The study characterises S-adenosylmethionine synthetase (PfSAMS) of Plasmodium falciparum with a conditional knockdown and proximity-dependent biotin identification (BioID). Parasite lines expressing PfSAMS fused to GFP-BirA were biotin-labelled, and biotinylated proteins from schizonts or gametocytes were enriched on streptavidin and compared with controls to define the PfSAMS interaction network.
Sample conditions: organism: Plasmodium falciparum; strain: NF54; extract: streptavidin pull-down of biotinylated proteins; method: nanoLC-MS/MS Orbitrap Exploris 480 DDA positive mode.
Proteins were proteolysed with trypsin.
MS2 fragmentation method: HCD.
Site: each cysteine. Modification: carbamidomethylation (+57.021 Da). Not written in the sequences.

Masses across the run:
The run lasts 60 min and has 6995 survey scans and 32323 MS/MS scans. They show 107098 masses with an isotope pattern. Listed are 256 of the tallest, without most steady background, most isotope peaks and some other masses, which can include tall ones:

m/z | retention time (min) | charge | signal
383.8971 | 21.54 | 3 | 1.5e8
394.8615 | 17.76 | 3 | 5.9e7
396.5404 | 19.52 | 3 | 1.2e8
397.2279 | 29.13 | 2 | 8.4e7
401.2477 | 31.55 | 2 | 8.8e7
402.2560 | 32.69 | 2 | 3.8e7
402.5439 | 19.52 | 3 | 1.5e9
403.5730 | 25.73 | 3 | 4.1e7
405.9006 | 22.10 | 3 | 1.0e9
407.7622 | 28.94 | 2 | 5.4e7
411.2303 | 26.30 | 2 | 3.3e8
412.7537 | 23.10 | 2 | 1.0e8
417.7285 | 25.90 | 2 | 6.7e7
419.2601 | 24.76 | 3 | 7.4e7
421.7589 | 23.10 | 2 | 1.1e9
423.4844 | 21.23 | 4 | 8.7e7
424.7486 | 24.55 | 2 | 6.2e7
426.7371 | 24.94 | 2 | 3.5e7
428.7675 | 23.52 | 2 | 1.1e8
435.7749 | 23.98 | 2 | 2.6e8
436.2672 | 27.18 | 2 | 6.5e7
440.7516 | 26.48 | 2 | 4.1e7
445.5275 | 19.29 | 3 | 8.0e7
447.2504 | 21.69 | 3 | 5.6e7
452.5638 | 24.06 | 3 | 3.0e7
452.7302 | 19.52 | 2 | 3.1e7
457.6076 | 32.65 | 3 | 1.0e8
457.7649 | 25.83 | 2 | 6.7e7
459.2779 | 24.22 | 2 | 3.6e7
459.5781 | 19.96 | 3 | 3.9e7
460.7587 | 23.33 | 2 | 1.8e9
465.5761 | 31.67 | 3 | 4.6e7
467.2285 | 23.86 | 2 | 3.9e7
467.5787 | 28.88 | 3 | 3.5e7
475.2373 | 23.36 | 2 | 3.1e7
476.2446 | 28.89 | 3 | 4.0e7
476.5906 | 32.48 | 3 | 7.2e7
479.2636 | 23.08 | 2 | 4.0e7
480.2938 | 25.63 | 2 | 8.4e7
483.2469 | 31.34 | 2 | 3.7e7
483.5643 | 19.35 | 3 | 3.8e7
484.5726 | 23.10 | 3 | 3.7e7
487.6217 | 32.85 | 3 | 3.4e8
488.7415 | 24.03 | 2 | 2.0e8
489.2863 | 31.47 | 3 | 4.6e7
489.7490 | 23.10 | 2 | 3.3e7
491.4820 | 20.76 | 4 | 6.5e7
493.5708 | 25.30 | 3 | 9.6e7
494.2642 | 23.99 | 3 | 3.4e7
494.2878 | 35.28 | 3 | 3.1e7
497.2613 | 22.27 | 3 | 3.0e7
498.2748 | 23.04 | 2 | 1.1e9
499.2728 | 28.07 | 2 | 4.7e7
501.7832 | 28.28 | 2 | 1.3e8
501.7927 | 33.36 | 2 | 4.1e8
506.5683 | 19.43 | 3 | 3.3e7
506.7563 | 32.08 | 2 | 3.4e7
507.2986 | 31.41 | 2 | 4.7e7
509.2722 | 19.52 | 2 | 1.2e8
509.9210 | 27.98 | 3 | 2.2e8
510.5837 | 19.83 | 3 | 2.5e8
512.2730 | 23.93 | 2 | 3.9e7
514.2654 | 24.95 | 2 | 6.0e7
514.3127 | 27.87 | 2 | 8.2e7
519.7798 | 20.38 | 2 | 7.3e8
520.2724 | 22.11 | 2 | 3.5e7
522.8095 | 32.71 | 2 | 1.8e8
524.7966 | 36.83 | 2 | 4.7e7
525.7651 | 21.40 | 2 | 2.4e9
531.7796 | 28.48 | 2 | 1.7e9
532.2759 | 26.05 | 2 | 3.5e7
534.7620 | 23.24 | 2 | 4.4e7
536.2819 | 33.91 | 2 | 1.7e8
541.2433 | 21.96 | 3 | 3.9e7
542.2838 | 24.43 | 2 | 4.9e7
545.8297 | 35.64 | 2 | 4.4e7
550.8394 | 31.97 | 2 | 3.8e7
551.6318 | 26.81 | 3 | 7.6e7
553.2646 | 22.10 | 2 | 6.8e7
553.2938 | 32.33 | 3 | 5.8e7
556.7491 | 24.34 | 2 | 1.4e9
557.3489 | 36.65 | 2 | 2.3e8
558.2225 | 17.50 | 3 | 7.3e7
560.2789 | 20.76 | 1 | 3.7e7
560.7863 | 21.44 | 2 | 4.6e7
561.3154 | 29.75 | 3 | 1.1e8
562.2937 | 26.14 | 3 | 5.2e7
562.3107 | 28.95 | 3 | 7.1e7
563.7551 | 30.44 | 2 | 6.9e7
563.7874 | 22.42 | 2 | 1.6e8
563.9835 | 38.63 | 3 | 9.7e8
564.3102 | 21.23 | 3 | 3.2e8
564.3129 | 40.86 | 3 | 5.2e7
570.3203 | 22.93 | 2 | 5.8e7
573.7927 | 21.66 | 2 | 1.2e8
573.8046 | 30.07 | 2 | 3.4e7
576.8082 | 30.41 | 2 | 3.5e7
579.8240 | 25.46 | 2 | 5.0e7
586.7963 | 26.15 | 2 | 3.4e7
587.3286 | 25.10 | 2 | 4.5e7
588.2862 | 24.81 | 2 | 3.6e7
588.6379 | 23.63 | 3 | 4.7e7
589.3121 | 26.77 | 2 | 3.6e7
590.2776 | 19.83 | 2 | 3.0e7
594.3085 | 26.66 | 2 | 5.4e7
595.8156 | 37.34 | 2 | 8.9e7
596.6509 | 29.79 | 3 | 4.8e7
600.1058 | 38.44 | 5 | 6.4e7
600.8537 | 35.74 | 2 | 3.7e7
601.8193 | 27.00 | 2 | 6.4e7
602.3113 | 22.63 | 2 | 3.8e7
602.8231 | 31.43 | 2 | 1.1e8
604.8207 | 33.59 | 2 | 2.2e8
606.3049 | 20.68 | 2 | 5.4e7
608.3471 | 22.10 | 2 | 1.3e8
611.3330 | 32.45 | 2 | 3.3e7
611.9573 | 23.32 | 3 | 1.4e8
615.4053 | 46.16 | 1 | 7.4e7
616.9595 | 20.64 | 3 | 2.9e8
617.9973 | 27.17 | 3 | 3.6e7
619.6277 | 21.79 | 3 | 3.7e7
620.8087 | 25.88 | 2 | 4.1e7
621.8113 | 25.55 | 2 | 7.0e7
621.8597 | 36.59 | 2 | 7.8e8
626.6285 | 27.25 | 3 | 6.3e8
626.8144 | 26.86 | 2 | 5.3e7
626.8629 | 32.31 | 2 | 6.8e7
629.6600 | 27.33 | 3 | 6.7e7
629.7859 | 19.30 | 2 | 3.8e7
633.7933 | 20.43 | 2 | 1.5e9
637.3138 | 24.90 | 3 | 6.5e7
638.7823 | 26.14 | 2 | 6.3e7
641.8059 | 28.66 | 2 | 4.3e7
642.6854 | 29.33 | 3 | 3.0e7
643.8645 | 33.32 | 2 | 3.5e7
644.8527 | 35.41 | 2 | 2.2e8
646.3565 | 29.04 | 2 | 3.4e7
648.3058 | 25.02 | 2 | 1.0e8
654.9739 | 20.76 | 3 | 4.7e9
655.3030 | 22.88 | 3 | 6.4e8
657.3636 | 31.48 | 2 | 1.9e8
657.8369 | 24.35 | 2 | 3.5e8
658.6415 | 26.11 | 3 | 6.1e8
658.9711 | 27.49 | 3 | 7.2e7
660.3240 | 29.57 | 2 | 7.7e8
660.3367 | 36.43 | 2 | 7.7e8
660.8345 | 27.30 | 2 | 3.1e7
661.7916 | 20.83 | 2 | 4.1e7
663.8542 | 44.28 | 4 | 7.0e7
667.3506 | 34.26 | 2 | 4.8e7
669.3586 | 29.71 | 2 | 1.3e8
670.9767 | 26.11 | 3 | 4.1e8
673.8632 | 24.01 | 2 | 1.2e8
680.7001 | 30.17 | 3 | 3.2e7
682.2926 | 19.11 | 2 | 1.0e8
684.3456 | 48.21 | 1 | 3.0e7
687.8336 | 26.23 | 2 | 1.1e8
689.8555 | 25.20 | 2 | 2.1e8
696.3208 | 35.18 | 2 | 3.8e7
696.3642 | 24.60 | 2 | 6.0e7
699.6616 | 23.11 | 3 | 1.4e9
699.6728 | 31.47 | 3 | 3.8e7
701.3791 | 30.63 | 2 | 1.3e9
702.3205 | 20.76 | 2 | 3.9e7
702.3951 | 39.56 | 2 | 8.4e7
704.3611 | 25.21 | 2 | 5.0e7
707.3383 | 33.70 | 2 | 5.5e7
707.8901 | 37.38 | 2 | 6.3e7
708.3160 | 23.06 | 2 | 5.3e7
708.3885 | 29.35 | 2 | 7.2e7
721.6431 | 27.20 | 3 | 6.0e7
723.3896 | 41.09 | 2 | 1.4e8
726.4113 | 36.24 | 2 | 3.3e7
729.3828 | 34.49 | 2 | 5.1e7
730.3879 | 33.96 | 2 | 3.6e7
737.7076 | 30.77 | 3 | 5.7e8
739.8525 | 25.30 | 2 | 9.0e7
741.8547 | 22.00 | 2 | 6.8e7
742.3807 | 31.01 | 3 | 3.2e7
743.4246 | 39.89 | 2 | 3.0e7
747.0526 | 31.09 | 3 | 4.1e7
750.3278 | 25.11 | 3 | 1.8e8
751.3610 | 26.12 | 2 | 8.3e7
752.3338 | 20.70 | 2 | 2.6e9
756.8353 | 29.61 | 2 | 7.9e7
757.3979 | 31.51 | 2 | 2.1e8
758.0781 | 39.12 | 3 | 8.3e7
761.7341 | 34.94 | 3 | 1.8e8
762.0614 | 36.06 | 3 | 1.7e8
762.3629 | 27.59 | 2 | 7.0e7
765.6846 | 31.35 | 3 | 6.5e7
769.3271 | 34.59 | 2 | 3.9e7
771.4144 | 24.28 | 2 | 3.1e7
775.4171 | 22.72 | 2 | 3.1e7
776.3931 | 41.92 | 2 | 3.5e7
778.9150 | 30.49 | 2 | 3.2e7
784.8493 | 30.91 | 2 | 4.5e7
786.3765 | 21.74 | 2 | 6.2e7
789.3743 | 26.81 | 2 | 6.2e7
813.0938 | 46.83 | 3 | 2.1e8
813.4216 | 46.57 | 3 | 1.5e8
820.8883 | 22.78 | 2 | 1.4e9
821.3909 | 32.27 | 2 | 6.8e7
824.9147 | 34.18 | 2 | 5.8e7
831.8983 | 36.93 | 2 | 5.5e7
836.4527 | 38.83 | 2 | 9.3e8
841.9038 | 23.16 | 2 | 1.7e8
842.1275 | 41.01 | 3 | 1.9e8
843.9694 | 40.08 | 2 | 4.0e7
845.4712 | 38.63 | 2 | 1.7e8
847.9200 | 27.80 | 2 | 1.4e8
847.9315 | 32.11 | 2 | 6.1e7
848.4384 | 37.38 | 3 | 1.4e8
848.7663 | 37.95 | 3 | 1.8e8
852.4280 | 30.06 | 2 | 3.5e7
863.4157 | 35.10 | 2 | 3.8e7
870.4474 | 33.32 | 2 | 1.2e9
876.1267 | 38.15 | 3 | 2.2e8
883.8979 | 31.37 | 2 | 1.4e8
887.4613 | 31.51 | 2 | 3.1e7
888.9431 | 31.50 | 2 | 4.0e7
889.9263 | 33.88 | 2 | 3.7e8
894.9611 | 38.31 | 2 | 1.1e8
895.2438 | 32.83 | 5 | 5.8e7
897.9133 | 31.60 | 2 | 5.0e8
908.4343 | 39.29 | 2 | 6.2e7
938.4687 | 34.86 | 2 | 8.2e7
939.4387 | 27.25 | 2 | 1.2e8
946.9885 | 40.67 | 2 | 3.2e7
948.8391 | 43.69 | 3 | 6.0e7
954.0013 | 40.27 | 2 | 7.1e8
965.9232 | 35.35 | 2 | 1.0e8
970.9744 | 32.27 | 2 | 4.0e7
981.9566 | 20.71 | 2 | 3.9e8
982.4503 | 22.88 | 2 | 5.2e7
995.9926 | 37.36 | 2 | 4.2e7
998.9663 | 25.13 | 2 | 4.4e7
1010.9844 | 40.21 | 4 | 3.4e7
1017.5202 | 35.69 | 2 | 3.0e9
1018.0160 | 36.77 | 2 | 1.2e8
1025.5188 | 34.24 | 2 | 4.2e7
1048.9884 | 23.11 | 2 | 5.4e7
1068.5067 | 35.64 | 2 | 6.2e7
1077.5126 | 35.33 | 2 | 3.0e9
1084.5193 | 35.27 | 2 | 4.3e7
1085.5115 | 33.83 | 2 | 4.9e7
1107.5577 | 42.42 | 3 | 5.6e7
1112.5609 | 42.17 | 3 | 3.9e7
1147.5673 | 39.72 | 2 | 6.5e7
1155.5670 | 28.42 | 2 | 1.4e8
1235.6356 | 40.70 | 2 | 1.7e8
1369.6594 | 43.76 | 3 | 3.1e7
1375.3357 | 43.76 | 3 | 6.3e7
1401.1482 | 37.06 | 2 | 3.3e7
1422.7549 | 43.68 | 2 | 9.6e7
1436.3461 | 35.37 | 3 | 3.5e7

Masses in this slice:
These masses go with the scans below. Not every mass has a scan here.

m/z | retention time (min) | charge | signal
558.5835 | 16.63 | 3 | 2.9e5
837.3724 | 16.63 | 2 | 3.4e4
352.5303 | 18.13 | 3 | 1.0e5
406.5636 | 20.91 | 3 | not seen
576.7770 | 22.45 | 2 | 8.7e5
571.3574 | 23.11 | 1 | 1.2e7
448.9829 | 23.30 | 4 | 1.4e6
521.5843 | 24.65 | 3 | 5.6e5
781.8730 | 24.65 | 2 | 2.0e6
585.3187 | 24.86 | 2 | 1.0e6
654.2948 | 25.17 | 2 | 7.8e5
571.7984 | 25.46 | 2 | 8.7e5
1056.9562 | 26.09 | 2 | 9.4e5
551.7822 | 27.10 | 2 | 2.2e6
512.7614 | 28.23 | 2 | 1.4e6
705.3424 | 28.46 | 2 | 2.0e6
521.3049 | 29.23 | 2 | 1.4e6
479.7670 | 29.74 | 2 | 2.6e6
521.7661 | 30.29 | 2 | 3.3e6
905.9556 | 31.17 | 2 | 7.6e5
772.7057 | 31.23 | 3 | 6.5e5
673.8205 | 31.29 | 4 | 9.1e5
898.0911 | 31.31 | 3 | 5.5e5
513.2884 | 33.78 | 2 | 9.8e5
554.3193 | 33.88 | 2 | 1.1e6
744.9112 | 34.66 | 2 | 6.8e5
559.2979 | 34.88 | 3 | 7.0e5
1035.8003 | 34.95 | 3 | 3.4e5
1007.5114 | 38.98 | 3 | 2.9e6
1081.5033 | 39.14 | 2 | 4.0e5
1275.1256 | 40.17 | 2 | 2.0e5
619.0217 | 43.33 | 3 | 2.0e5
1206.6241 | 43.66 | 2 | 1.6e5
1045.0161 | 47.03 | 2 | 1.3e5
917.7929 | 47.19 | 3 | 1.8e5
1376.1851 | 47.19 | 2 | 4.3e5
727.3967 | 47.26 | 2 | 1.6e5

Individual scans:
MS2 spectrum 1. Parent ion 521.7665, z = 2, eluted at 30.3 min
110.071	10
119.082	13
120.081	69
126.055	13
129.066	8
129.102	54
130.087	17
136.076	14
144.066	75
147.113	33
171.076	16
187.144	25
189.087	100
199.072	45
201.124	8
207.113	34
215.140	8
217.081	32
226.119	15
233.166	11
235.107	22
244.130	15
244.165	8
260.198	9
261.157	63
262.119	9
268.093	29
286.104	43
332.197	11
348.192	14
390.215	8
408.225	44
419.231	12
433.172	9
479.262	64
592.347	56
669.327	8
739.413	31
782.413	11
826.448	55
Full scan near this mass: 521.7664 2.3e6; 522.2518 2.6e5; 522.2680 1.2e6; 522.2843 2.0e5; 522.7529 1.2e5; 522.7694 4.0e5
Candidate: DTSFLAFNK
Assignment confidence: confident, 99%
Peaks accounted for: 120.081 -> F immonium, 129.102 -> y1-H2O, 130.087 -> y1-NH3, 147.113 -> y1, 189.087 -> a2, 199.072 -> b2-H2O, 207.113 -> int(SF-CO), 217.081 -> b2, 235.107 -> int(SF), 244.130 -> y2-NH3, 261.157 -> y2, 262.119 -> int(FN), 286.104 -> b3-H2O, 332.197 -> int(FLA), 348.192 -> int(SFL), 390.215 -> y3-H2O, 408.225 -> y3, 419.231 -> int(SFLA), 433.172 -> b4-H2O, 479.262 -> y4, 592.347 -> y5, 739.413 -> y6, 826.448 -> y7

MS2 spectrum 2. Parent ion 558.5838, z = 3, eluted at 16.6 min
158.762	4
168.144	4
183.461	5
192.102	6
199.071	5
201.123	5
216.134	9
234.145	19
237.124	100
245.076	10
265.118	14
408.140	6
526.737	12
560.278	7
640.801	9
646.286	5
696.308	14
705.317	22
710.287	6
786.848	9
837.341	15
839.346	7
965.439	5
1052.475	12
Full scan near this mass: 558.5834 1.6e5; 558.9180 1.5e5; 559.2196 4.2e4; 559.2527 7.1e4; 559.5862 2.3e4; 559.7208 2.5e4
Candidate: TYEDISKDDNCVSK
Assignment confidence: confident, 99%
Peaks accounted for: 201.123 -> int(IS), 216.134 -> y2-H2O, 234.145 -> y2, 237.124 -> a2, 245.076 -> int(ED), 265.118 -> b2, 408.140 -> int(YED), 526.737 -> y9 2+, 640.801 -> y11 2+, 696.308 -> y12-H2O 2+, 705.317 -> y12 2+, 786.848 -> y13 2+, 837.341 -> y7, 965.439 -> y8, 1052.475 -> y9

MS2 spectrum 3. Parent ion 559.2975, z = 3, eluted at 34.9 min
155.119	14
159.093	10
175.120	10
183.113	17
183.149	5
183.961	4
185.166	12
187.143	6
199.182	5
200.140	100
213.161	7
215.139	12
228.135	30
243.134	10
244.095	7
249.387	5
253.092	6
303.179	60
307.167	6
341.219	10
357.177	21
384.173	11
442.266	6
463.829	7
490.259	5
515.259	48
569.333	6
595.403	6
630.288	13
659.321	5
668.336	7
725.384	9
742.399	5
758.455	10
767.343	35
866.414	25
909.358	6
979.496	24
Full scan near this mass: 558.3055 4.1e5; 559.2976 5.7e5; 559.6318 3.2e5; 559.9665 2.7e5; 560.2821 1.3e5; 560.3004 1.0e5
Candidate: NLLENILVHDPDQR
Assignment confidence: confident, 99%
Peaks accounted for: 175.120 -> y1, 185.166 -> int(LV-CO), 200.140 -> a2, 213.161 -> int(LV), 215.139 -> int(LE-CO), 228.135 -> b2, 243.134 -> int(LE), 244.095 -> int(EN), 253.092 -> int(HD), 303.179 -> y2, 341.219 -> b3, 357.177 -> int(LEN), 384.173 -> y6 2+, 490.259 -> y8 2+, 515.259 -> y4, 630.288 -> y5, 668.336 -> y11 2+, 767.343 -> y6, 866.414 -> y7, 979.496 -> y8

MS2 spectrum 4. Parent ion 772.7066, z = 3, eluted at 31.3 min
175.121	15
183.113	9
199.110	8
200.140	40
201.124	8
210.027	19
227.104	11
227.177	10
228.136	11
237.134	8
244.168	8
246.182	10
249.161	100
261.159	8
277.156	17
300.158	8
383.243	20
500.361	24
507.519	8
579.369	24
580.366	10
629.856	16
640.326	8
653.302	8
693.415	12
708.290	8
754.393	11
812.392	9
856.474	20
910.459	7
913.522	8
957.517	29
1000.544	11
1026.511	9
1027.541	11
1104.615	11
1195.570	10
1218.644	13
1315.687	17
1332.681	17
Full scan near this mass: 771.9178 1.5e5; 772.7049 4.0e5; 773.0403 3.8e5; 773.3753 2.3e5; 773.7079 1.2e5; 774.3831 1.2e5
Candidate: LYSDYDNLNNFTYNPVHVK
Assignment confidence: confident, 99%
Peaks accounted for: 200.140 -> int(NL-CO), 228.136 -> int(NL), 246.182 -> y2, 249.161 -> a2, 277.156 -> b2, 383.243 -> y3, 579.369 -> y5, 693.415 -> y6, 856.474 -> y7, 910.459 -> y15-H2O 2+, 957.517 -> y8, 1104.615 -> y9, 1218.644 -> y10, 1332.681 -> y11

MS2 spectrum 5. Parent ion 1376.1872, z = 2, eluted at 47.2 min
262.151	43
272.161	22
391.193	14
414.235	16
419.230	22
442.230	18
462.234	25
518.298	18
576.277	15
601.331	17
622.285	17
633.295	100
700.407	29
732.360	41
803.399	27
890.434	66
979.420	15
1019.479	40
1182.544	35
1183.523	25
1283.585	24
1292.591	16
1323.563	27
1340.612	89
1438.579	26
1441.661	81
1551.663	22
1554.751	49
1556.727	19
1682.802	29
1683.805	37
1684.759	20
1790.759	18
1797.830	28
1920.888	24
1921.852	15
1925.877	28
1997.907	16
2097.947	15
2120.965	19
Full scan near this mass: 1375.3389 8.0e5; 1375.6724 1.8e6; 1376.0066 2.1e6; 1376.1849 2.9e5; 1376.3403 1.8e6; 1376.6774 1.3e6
Candidate: TAVFVLSILQQLDTNENQDMQDTK
Assignment confidence: fairly confident, 90%
Peaks accounted for: 272.161 -> b3, 419.230 -> b4, 518.298 -> b5, 622.285 -> y5, 700.407 -> b7-H2O, 979.420 -> y8, 1323.563 -> y11, 1438.579 -> y12, 1551.663 -> y13, 1790.759 -> y15-NH3, 1920.888 -> y16, 2120.965 -> y18

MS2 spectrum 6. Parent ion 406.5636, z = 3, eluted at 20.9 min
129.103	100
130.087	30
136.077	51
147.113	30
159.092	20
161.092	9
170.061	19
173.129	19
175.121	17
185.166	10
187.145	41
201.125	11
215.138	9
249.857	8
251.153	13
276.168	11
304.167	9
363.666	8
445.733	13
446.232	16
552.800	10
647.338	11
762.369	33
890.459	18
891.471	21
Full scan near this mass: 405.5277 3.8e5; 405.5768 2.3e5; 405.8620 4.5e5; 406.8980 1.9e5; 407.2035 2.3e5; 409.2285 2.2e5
Candidate: LTIKDEEITR
Assignment confidence: confident, 99%
Peaks accounted for: 175.121 -> y1, 187.145 -> a2, 215.138 -> b2, 276.168 -> y2, 445.733 -> y7 2+, 552.800 -> y9 2+, 647.338 -> y5, 762.369 -> y6, 890.459 -> y7

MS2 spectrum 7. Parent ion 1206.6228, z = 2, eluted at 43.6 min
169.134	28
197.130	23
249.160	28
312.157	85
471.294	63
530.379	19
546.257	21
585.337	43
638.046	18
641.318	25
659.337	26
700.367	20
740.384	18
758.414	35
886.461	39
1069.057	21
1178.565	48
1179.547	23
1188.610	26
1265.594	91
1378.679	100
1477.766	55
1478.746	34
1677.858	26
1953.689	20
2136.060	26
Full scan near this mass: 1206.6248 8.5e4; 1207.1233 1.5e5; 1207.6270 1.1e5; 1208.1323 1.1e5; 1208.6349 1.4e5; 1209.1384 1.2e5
Candidate: YIPVDFSLVISYESVDNPNIK
Assignment confidence: confident, 99%
Peaks accounted for: 169.134 -> int(PV-CO), 197.130 -> int(PV), 249.160 -> a2, 312.157 -> int(PVD), 471.294 -> y4, 546.257 -> int(PVDFS), 585.337 -> y5, 659.337 -> int(PVDFSL), 700.367 -> y6, 886.461 -> y8, 1178.565 -> y10, 1265.594 -> y11, 1378.679 -> y12, 1477.766 -> y13, 1677.858 -> y15, 2136.060 -> y19

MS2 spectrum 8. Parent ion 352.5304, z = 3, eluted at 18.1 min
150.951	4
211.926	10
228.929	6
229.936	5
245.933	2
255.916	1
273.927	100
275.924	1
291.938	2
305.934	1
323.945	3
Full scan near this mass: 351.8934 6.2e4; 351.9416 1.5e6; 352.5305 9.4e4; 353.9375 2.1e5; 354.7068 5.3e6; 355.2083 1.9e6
Candidate: none found

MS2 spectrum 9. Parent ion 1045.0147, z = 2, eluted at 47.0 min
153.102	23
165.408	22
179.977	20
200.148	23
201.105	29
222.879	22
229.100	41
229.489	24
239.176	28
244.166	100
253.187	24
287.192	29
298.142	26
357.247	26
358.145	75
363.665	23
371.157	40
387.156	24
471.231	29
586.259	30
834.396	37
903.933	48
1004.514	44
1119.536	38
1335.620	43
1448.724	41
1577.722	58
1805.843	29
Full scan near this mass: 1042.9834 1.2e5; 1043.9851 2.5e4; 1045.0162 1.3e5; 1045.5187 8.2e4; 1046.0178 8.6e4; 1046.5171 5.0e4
Candidate: IGIPMELDTDGIWCMLPK
Assignment confidence: fairly confident, 90%
Peaks accounted for: 153.102 -> b2-H2O, 244.166 -> y2, 357.247 -> y3, 358.145 -> int(PME), 471.231 -> int(IPME), 834.396 -> y6, 1004.514 -> y8, 1119.536 -> y9, 1335.620 -> y11, 1577.722 -> y13, 1805.843 -> y15

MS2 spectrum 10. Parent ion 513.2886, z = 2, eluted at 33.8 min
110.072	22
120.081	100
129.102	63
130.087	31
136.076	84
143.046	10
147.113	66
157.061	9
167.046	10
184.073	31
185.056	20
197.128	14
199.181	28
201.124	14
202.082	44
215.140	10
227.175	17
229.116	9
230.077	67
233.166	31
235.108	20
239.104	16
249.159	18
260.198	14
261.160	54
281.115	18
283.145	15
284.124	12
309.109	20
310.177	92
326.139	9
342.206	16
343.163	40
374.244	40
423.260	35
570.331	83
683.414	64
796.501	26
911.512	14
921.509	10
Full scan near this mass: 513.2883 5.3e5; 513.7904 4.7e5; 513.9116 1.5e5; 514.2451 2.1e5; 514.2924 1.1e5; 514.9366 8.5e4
Candidate: NDLIFLYK
Assignment confidence: confident, 99%
Peaks accounted for: 120.081 -> F immonium, 129.102 -> y1-H2O, 130.087 -> y1-NH3, 136.076 -> Y immonium, 147.113 -> y1, 199.181 -> int(LI-CO), 201.124 -> int(DL-CO), 202.082 -> a2, 227.175 -> int(LI), 229.116 -> int(DL), 230.077 -> b2, 233.166 -> int(IF-CO), 261.160 -> int(IF), 310.177 -> y2, 326.139 -> b3-NH3, 342.206 -> y5 2+, 343.163 -> b3, 374.244 -> int(LIF), 423.260 -> y3, 570.331 -> y4, 683.414 -> y5, 796.501 -> y6, 911.512 -> y7

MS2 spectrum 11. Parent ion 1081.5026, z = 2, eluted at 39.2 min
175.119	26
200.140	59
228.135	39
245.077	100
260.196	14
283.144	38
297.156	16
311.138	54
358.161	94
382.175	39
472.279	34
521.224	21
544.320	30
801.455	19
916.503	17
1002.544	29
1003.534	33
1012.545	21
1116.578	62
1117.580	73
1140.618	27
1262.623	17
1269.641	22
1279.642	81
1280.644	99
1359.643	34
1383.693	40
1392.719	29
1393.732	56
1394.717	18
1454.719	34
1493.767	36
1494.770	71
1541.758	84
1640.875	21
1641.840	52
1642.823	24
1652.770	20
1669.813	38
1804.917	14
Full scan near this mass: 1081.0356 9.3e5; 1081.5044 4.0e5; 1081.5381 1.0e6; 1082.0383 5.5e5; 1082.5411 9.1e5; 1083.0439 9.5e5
Candidate: no peptide assigned

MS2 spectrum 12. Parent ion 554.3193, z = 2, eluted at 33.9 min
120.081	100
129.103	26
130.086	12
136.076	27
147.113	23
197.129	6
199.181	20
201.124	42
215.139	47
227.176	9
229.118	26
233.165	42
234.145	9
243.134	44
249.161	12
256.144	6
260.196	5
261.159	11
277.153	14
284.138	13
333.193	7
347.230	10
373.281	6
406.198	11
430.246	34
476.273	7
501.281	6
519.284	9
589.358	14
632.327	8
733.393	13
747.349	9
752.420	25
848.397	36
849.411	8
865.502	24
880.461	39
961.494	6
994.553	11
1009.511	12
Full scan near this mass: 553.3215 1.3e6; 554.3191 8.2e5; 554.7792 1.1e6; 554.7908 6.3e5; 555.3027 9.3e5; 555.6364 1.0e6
Candidate: LEIYLELSK
Assignment confidence: confident, 99%
Peaks accounted for: 129.103 -> y1-H2O, 130.086 -> y1-NH3, 136.076 -> Y immonium, 147.113 -> y1, 215.139 -> a2, 234.145 -> y2, 243.134 -> b2, 347.230 -> y3, 406.198 -> int(EIY), 476.273 -> y4, 519.284 -> b4, 589.358 -> y5, 752.420 -> y6, 865.502 -> y7, 994.553 -> y8
Apparently also in the isolation window: VEFNMDLIK, 2+, precursor 554.79. Ions: 229.118 -> b2, 260.196 -> y2, 373.281 -> y3, 733.393 -> y6, 880.461 -> y7, 1009.511 -> y8

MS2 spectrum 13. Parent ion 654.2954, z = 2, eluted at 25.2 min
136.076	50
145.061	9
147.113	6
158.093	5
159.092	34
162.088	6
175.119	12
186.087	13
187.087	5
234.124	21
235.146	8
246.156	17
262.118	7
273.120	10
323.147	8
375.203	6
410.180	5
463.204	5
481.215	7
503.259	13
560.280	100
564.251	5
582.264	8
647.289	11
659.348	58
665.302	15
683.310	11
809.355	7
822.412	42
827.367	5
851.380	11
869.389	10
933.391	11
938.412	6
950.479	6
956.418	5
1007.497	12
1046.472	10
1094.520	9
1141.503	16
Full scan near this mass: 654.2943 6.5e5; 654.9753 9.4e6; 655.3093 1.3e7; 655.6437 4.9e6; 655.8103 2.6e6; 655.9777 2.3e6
Candidate: NFIEYDESYK
Assignment confidence: fairly confident, 90%
Peaks accounted for: 136.076 -> Y immonium, 147.113 -> y1, 234.124 -> a2, 262.118 -> b2, 375.203 -> b3, 933.391 -> y7, 1046.472 -> y8
Apparently also in the isolation window: NAHSATTWSGQYVGGAEAR, 3+, precursor 654.97. Ions: 175.119 -> y1, 186.087 -> b2, 246.156 -> y2, 323.147 -> b3, 410.180 -> b4, 481.215 -> b5, 503.259 -> y5, 560.280 -> y6, 582.264 -> b6, 659.348 -> y7, 683.310 -> b7, 822.412 -> y8, 869.389 -> b8, 956.418 -> b9, 1007.497 -> y10, 1094.520 -> y11, 1141.503 -> b11

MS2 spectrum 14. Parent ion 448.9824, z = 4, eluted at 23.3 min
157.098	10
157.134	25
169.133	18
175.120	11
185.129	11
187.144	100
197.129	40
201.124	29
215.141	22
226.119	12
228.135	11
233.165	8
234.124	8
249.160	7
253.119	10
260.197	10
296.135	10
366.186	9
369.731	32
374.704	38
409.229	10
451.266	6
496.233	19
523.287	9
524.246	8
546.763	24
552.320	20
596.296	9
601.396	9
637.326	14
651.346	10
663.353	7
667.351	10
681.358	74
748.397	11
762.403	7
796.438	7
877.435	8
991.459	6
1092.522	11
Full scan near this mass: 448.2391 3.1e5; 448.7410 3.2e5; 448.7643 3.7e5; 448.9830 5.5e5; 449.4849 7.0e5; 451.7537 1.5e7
Candidate: GVAINFVTNDDKEKDK
Assignment confidence: fairly confident, 90%
Peaks accounted for: 157.098 -> b2, 228.135 -> b3, 496.233 -> y8 2+, 546.763 -> y9 2+, 596.296 -> y10 2+, 762.403 -> y6, 877.435 -> y7, 991.459 -> y8, 1092.522 -> y9

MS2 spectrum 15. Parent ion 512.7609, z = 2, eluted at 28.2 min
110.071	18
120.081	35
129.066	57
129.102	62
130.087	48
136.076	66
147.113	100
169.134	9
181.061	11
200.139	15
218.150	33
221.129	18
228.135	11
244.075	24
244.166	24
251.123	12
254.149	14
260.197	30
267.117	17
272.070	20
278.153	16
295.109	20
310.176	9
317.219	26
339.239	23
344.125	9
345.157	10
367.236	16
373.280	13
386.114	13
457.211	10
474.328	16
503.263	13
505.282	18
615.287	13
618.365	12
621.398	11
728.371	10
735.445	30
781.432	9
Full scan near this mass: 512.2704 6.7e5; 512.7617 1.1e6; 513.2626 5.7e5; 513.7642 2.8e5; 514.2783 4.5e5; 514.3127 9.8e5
Candidate: ECNFTLLK
Assignment confidence: confident, 99%
Peaks accounted for: 120.081 -> F immonium, 129.102 -> y1-H2O, 130.087 -> y1-NH3, 147.113 -> y1, 260.197 -> y2, 272.070 -> b2-H2O, 373.280 -> y3, 386.114 -> b3-H2O, 474.328 -> y4, 621.398 -> y5, 735.445 -> y6

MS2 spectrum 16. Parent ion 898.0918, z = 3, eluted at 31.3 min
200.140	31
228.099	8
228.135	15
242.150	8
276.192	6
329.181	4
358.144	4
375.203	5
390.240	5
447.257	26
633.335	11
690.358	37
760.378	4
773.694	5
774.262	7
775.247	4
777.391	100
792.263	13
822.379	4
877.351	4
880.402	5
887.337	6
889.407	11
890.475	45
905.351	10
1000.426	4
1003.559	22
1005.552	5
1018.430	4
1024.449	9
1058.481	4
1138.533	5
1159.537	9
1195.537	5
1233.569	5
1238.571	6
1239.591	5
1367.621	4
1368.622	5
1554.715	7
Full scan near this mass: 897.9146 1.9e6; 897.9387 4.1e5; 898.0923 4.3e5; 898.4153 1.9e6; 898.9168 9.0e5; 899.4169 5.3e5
Candidate: NIFPEMISHSNNIHTNFEMTSTK
Assignment confidence: tentative, 60%
Lower-ranked matches: something else (tentative, 40%)
Peaks accounted for: 200.140 -> a2, 228.135 -> b2, 375.203 -> b3, 822.379 -> y21 3+, 1058.481 -> y9, 1138.533 -> b10-H2O, 1159.537 -> y20 2+, 1195.537 -> y10, 1367.621 -> b12-NH3, 1368.622 -> b12-NH3 M+1

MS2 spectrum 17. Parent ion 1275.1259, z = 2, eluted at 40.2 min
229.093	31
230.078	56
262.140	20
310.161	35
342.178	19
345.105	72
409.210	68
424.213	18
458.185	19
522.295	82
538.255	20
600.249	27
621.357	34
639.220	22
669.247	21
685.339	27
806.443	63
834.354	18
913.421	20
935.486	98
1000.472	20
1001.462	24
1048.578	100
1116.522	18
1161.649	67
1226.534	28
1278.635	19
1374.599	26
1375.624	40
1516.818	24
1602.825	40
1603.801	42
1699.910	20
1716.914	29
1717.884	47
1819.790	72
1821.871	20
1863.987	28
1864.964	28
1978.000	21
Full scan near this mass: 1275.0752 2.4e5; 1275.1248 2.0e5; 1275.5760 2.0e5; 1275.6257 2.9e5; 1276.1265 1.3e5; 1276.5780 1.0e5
Candidate: NDDINNFNSK(bio)IIEGQVLFDK
Assignment confidence: fairly confident, 90%
Peaks accounted for: 229.093 -> int(NN), 230.078 -> b2, 262.140 -> y2, 342.178 -> int(INN), 345.105 -> b3, 409.210 -> y3, 458.185 -> b4, 522.295 -> y4, 621.357 -> y5, 669.247 -> b6-NH3, 806.443 -> y7, 935.486 -> y8, 1048.578 -> y9, 1161.649 -> y10, 1602.825 -> y12, 1716.914 -> y13, 1863.987 -> y14, 1978.000 -> y15

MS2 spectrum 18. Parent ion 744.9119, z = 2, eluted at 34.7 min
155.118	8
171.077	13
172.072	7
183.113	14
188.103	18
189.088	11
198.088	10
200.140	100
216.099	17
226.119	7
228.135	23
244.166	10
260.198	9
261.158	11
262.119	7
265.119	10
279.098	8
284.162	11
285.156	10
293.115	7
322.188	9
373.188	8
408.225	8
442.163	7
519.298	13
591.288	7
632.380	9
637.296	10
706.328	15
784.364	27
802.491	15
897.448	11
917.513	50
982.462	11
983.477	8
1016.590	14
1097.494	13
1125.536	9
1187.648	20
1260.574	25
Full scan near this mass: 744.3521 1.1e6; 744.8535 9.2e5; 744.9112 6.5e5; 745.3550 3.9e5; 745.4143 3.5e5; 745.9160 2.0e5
Candidate: STIGNVN(deam)GIICVLK
Assignment confidence: confident, 99%
Peaks accounted for: 171.077 -> b2-H2O, 189.088 -> b2, 260.198 -> y2, 284.162 -> b3-H2O, 285.156 -> int(IGN), 519.298 -> y4, 632.380 -> y5, 802.491 -> y7, 917.513 -> y8, 1016.590 -> y9, 1187.648 -> y11

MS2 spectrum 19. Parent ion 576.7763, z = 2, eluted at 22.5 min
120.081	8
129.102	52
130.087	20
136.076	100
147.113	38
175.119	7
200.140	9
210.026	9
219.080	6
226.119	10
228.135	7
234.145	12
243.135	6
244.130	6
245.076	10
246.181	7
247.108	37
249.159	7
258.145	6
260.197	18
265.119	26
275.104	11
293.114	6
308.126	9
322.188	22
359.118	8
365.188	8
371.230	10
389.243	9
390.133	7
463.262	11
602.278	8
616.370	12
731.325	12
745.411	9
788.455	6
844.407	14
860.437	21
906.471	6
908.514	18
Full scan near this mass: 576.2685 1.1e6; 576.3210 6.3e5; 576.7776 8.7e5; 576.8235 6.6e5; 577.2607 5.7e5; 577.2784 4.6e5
Candidate: EYDENIELK
Assignment confidence: confident, 99%
Peaks accounted for: 129.102 -> y1-H2O, 130.087 -> y1-NH3, 136.076 -> Y immonium, 147.113 -> y1, 200.140 -> int(NI-CO), 228.135 -> int(NI), 243.135 -> int(IE), 245.076 -> int(DE), 260.197 -> y2, 265.119 -> a2, 275.104 -> b2-H2O, 293.114 -> b2, 359.118 -> int(DEN), 371.230 -> y3-H2O, 389.243 -> y3, 390.133 -> b3-H2O, 616.370 -> y5, 745.411 -> y6, 860.437 -> y7

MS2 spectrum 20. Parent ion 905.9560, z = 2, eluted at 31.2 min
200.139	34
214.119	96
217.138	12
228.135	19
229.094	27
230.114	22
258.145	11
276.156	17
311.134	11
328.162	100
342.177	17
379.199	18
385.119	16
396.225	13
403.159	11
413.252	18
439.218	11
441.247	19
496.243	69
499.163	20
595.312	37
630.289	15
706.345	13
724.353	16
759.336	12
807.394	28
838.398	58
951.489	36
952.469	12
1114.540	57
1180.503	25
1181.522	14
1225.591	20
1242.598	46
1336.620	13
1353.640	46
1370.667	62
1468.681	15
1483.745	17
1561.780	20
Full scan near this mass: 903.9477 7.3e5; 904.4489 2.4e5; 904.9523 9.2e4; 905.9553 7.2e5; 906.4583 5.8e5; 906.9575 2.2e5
Candidate: VNNIQQYINEVGYEK
Assignment confidence: confident, 99%
Peaks accounted for: 200.139 -> int(NI-CO), 214.119 -> b2, 228.135 -> int(NI), 229.094 -> int(NN), 258.145 -> y2-H2O, 276.156 -> y2, 311.134 -> b3-NH3, 328.162 -> b3, 342.177 -> int(NNI), 413.252 -> a4, 439.218 -> y3, 441.247 -> b4, 496.243 -> y4, 595.312 -> y5, 706.345 -> y6-H2O, 724.353 -> y6, 838.398 -> y7, 951.489 -> y8, 1114.540 -> y9, 1225.591 -> y10-NH3, 1242.598 -> y10, 1353.640 -> y11-NH3, 1370.667 -> y11, 1483.745 -> y12

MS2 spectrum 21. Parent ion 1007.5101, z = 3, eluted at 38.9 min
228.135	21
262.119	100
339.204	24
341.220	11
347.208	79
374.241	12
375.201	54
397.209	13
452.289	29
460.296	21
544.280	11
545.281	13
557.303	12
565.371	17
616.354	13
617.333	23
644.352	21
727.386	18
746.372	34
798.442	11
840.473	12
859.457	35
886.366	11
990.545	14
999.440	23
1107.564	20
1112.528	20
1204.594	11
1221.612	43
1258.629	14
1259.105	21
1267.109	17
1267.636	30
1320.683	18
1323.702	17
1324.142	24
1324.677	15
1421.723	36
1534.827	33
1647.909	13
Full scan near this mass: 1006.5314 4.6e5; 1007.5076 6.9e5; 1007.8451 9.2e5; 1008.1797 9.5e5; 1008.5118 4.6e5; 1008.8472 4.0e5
Candidate: FGGLINNQDYNHLLTVNTFIENENIK
Assignment confidence: confident, 99%
Peaks accounted for: 228.135 -> int(IN), 262.119 -> b3, 341.220 -> int(LIN), 347.208 -> a4, 374.241 -> y3, 375.201 -> b4, 545.281 -> y9-H2O 2+, 617.333 -> y5, 746.372 -> y6, 859.457 -> y7, 1107.564 -> y9, 1204.594 -> y10-NH3, 1221.612 -> y10, 1258.629 -> y21-NH3 2+, 1267.109 -> y21 2+, 1320.683 -> y11, 1324.142 -> b23 2+, 1421.723 -> y12, 1534.827 -> y13, 1647.909 -> y14

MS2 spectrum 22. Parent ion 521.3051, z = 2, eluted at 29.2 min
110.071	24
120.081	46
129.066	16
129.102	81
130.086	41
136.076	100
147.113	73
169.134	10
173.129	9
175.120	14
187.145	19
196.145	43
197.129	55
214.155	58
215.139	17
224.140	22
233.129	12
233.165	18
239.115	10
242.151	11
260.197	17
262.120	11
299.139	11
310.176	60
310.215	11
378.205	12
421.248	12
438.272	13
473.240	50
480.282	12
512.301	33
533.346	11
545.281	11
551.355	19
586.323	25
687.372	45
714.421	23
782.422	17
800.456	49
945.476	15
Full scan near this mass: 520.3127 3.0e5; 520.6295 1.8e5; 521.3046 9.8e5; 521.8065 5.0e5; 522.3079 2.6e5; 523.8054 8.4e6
Candidate: QILTIYYK
Assignment confidence: confident, 99%
Peaks accounted for: 129.102 -> y1-H2O, 130.086 -> y1-NH3, 136.076 -> Y immonium, 147.113 -> y1, 187.145 -> int(LT-CO), 197.129 -> int(LT-H2O), 214.155 -> a2, 215.139 -> int(LT), 224.140 -> b2-H2O, 242.151 -> b2, 310.176 -> y2, 378.205 -> int(TIY), 438.272 -> b4-H2O, 473.240 -> y3, 512.301 -> p-H2O 2+, 551.355 -> b5-H2O, 586.323 -> y4, 687.372 -> y5, 714.421 -> b6-H2O, 800.456 -> y6

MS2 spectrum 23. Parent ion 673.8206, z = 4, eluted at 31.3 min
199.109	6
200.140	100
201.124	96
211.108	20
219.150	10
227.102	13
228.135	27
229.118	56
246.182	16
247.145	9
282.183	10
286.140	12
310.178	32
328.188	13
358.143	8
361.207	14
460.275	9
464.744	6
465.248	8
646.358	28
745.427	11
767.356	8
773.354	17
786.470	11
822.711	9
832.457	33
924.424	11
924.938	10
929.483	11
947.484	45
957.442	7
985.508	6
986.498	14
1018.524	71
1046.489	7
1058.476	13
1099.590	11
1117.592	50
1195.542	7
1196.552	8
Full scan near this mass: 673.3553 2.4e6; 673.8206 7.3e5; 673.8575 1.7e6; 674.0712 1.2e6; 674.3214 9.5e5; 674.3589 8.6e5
Candidate: NIFPEMISHSNNIHTNFEMTSTK
Assignment confidence: fairly confident, 90%
Peaks accounted for: 200.140 -> a2, 211.108 -> b2-NH3, 228.135 -> b2, 358.143 -> int(PEM), 773.354 -> y20 3+, 924.424 -> y16 2+, 957.442 -> y8, 1046.489 -> y18 2+, 1058.476 -> y9, 1195.542 -> y10, 1196.552 -> y10 M+1

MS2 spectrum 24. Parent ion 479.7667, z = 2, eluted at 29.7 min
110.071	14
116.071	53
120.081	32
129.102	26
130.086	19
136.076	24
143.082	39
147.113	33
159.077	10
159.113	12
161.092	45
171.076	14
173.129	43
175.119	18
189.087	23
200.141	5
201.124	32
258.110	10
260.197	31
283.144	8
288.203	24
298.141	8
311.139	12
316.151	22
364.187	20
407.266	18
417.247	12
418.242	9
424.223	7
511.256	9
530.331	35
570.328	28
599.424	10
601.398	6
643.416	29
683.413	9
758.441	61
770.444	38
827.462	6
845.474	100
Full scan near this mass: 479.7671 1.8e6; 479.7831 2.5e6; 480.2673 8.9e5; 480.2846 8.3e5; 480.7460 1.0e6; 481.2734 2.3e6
Candidate: STSIYFLK
Assignment confidence: confident, 99%
Peaks accounted for: 120.081 -> F immonium, 129.102 -> y1-H2O, 130.086 -> y1-NH3, 136.076 -> Y immonium, 147.113 -> y1, 161.092 -> a2, 171.076 -> b2-H2O, 189.087 -> b2, 258.110 -> b3-H2O, 260.197 -> y2, 364.187 -> int(SIY), 407.266 -> y3, 424.223 -> int(IYF), 511.256 -> int(SIYF), 570.328 -> y4, 683.413 -> y5, 770.444 -> y6
Apparently also in the isolation window: ISDIIELR, 2+, precursor 479.78. Ions: 175.119 -> y1, 201.124 -> b2, 288.203 -> y2, 316.151 -> b3, 417.247 -> y3, 530.331 -> y4, 643.416 -> y5, 758.441 -> y6, 845.474 -> y7

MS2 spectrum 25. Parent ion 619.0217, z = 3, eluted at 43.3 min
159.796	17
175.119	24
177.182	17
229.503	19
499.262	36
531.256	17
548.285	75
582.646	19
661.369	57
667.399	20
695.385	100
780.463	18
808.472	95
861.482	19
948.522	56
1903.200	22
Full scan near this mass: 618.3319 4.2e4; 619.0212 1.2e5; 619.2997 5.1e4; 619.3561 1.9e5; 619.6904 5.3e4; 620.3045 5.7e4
Candidate: RNDIPVIVSSLLPFER
Assignment confidence: confident, 99%
Peaks accounted for: 175.119 -> y1, 499.262 -> b4, 531.256 -> y4-NH3, 548.285 -> y4, 661.369 -> y5, 695.385 -> b6, 808.472 -> b7, 861.482 -> y7, 948.522 -> y8

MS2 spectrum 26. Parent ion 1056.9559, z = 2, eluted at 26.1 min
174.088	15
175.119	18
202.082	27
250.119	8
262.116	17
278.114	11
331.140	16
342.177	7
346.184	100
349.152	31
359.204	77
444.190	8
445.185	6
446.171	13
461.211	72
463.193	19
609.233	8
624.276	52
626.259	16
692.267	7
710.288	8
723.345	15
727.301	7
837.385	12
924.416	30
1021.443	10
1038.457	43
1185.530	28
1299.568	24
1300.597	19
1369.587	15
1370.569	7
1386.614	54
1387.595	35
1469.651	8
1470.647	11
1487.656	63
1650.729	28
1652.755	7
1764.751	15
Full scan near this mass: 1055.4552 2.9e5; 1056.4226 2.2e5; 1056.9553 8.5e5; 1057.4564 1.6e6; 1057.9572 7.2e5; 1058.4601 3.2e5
Candidate: NSFNYTSNFNSNVYN(deam)GNR
Assignment confidence: confident, 98%
Peaks accounted for: 174.088 -> a2, 175.119 -> y1, 202.082 -> b2, 250.119 -> int(NY-CO), 278.114 -> int(NY), 331.140 -> b3-H2O, 346.184 -> y3, 349.152 -> b3, 444.190 -> y4-NH3, 445.185 -> b4-H2O, 446.171 -> b4-NH3, 461.211 -> y4, 463.193 -> b4, 609.233 -> b5-NH3, 624.276 -> y5, 626.259 -> b5, 710.288 -> b6-NH3, 723.345 -> y6, 727.301 -> b6, 837.385 -> y7, 924.416 -> y8, 1021.443 -> y9-NH3, 1038.457 -> y9, 1185.530 -> y10, 1299.568 -> y11, 1369.587 -> y12-NH3, 1386.614 -> y12, 1469.651 -> y13-H2O, 1470.647 -> y13-NH3, 1487.656 -> y13, 1650.729 -> y14, 1764.751 -> y15

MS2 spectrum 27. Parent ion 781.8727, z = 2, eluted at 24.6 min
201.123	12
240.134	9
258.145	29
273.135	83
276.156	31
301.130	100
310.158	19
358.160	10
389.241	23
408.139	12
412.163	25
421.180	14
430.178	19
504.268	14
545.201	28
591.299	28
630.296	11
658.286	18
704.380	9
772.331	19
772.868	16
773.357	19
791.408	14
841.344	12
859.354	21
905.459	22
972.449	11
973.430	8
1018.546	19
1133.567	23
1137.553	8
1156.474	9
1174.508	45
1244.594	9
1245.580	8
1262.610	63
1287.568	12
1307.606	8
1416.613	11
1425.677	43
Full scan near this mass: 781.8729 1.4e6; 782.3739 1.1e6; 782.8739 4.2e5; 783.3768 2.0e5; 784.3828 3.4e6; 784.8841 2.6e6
Candidate: HYEDINSLSDIEK
Assignment confidence: confident, 99%
Peaks accounted for: 201.123 -> int(SL), 258.145 -> y2-H2O, 273.135 -> a2, 276.156 -> y2, 301.130 -> b2, 358.160 -> int(EDI), 389.241 -> y3, 408.139 -> int(YED), 412.163 -> b3-H2O, 421.180 -> b7-H2O 2+, 430.178 -> b3, 504.268 -> y4, 545.201 -> b4, 591.299 -> y5, 658.286 -> b5, 704.380 -> y6, 772.331 -> b6, 772.868 -> p-H2O 2+, 773.357 -> p-NH3 2+, 791.408 -> y7, 841.344 -> b7-H2O, 859.354 -> b7, 905.459 -> y8, 972.449 -> b8, 1018.546 -> y9, 1133.567 -> y10, 1156.474 -> b10-H2O, 1174.508 -> b10, 1244.594 -> y11-H2O, 1245.580 -> y11-NH3, 1262.610 -> y11, 1287.568 -> b11, 1416.613 -> b12, 1425.677 -> y12

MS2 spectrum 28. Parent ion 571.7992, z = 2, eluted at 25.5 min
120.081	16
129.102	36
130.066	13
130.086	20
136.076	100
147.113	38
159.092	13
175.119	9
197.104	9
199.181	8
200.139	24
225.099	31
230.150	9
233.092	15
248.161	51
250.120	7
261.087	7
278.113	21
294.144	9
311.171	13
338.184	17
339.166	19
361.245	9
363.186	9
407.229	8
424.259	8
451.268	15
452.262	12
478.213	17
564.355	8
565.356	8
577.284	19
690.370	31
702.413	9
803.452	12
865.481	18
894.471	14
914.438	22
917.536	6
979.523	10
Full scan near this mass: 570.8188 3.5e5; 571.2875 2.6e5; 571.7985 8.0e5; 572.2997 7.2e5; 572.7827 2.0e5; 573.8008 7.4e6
Candidate: YNYNNLLTK
Assignment confidence: confident, 99%
Peaks accounted for: 129.102 -> y1-H2O, 130.086 -> y1-NH3, 136.076 -> Y immonium, 147.113 -> y1, 230.150 -> y2-H2O, 248.161 -> y2, 250.120 -> a2, 261.087 -> b2-NH3, 278.113 -> b2, 361.245 -> y3, 702.413 -> y6, 865.481 -> y7, 979.523 -> y8

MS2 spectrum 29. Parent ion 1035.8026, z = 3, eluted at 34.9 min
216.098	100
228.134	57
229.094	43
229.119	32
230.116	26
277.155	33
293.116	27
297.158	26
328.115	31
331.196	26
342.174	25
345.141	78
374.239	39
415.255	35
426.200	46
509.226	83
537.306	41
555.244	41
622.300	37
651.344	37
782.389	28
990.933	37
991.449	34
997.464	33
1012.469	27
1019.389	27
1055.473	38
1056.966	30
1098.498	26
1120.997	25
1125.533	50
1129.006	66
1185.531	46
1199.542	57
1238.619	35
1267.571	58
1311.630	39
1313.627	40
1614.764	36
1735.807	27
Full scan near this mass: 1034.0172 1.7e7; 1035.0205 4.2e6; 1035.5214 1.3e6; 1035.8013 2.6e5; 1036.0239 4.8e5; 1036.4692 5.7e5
Candidate: EVSQEYLFENMNMDHIQTNMNYNIK
Assignment confidence: confident, 99%
Peaks accounted for: 229.119 -> b2, 345.141 -> int(SQE), 374.239 -> y3, 426.200 -> b4-H2O, 537.306 -> y4, 555.244 -> b5-H2O, 651.344 -> y5, 782.389 -> y6, 990.933 -> b16 2+, 997.464 -> y8, 1055.473 -> y17 2+, 1125.533 -> y9, 1129.006 -> y18 2+, 1185.531 -> y19 2+, 1238.619 -> y10, 1735.807 -> y14

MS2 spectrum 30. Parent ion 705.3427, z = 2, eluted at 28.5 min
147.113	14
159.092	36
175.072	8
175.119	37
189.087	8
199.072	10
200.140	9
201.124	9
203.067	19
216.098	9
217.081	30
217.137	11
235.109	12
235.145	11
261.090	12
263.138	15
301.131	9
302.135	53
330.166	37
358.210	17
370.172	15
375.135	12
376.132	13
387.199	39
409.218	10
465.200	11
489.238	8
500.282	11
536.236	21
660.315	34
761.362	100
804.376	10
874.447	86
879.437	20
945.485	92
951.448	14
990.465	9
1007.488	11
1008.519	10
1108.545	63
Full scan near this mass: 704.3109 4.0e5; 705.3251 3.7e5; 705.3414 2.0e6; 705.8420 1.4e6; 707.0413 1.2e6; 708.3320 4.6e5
Candidate: SDVYAITCIPDR
Assignment confidence: confident, 99%
Peaks accounted for: 175.072 -> a2, 175.119 -> y1, 203.067 -> b2, 235.109 -> int(YA), 235.145 -> int(VY-CO), 263.138 -> int(VY), 302.135 -> b3, 370.172 -> y3-NH3, 387.199 -> y3, 465.200 -> b4, 500.282 -> y4, 536.236 -> b5, 660.315 -> y5, 761.362 -> y6, 874.447 -> y7, 945.485 -> y8, 1108.545 -> y9

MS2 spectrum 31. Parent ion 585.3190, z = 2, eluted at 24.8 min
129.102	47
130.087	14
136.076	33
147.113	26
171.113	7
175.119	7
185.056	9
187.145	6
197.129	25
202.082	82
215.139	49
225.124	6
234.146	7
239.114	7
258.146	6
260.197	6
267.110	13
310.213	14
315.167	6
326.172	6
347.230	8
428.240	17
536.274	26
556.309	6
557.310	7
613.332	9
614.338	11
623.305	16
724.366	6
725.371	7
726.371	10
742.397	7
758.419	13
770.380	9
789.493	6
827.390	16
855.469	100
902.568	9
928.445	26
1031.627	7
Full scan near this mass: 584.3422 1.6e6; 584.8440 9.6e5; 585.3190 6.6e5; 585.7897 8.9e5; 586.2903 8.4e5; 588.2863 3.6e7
Candidate: SNIPNENILR
Assignment confidence: fairly confident, 90%
Peaks accounted for: 175.119 -> y1, 185.056 -> b2-NH3, 202.082 -> b2, 315.167 -> b3, 428.240 -> y7 2+, 758.419 -> y6, 855.469 -> y7
Apparently also in the isolation window: EITGFSPYEK, 2+, precursor 585.79. Ions: 147.113 -> y1, 536.274 -> y4, 623.305 -> y5, 827.390 -> y7, 928.445 -> y8

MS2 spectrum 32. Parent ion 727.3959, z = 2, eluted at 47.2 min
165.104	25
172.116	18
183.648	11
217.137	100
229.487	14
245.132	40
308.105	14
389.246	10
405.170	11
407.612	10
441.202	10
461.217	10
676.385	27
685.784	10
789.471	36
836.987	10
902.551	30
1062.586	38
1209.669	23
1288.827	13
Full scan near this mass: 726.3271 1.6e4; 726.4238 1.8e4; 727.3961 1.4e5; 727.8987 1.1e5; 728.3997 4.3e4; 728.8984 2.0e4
Candidate: MLFCLLSSLIEK
Assignment confidence: confident, 99%
Peaks accounted for: 217.137 -> a2, 245.132 -> b2, 308.105 -> int(FC), 389.246 -> y3, 676.385 -> y6, 789.471 -> y7, 902.551 -> y8, 1062.586 -> y9, 1209.669 -> y10

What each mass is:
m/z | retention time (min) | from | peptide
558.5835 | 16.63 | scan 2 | TYEDISKDDNCVSK
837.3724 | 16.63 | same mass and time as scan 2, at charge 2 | TYEDISKDDNCVSK
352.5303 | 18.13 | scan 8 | no label
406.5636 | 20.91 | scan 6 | LTIKDEEITR
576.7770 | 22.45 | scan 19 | EYDENIELK
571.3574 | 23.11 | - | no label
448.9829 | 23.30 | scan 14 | GVAINFVTNDDKEKDK
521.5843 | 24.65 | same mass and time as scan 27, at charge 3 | HYEDINSLSDIEK
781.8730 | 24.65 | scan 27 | HYEDINSLSDIEK
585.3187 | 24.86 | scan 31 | SNIPNENILR
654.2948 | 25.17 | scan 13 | NFIEYDESYK
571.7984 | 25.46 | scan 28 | YNYNNLLTK
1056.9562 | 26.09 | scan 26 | NSFNYTSNFNSNVYN(deam)GNR
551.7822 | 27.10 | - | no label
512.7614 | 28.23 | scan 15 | ECNFTLLK
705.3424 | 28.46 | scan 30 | SDVYAITCIPDR
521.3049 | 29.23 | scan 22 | QILTIYYK
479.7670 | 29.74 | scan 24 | STSIYFLK
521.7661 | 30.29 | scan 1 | DTSFLAFNK
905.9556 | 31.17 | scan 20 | VNNIQQYINEVGYEK
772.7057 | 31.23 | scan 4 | LYSDYDNLNNFTYNPVHVK
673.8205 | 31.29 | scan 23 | NIFPEMISHSNNIHTNFEMTSTK
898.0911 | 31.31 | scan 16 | NIFPEMISHSNNIHTNFEMTSTK (uncertain)
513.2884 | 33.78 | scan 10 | NDLIFLYK
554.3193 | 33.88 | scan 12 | LEIYLELSK
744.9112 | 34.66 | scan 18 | STIGNVN(deam)GIICVLK
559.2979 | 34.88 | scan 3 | NLLENILVHDPDQR
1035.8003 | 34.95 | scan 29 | EVSQEYLFENMNMDHIQTNMNYNIK
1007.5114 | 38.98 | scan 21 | FGGLINNQDYNHLLTVNTFIENENIK
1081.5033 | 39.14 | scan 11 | no label
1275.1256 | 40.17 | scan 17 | NDDINNFNSK(bio)IIEGQVLFDK
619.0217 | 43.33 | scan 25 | RNDIPVIVSSLLPFER
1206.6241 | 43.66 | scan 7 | YIPVDFSLVISYESVDNPNIK
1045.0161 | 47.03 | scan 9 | IGIPMELDTDGIWCMLPK
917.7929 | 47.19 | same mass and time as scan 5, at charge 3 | TAVFVLSILQQLDTNENQDMQDTK
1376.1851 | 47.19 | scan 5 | TAVFVLSILQQLDTNENQDMQDTK
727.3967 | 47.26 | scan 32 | MLFCLLSSLIEK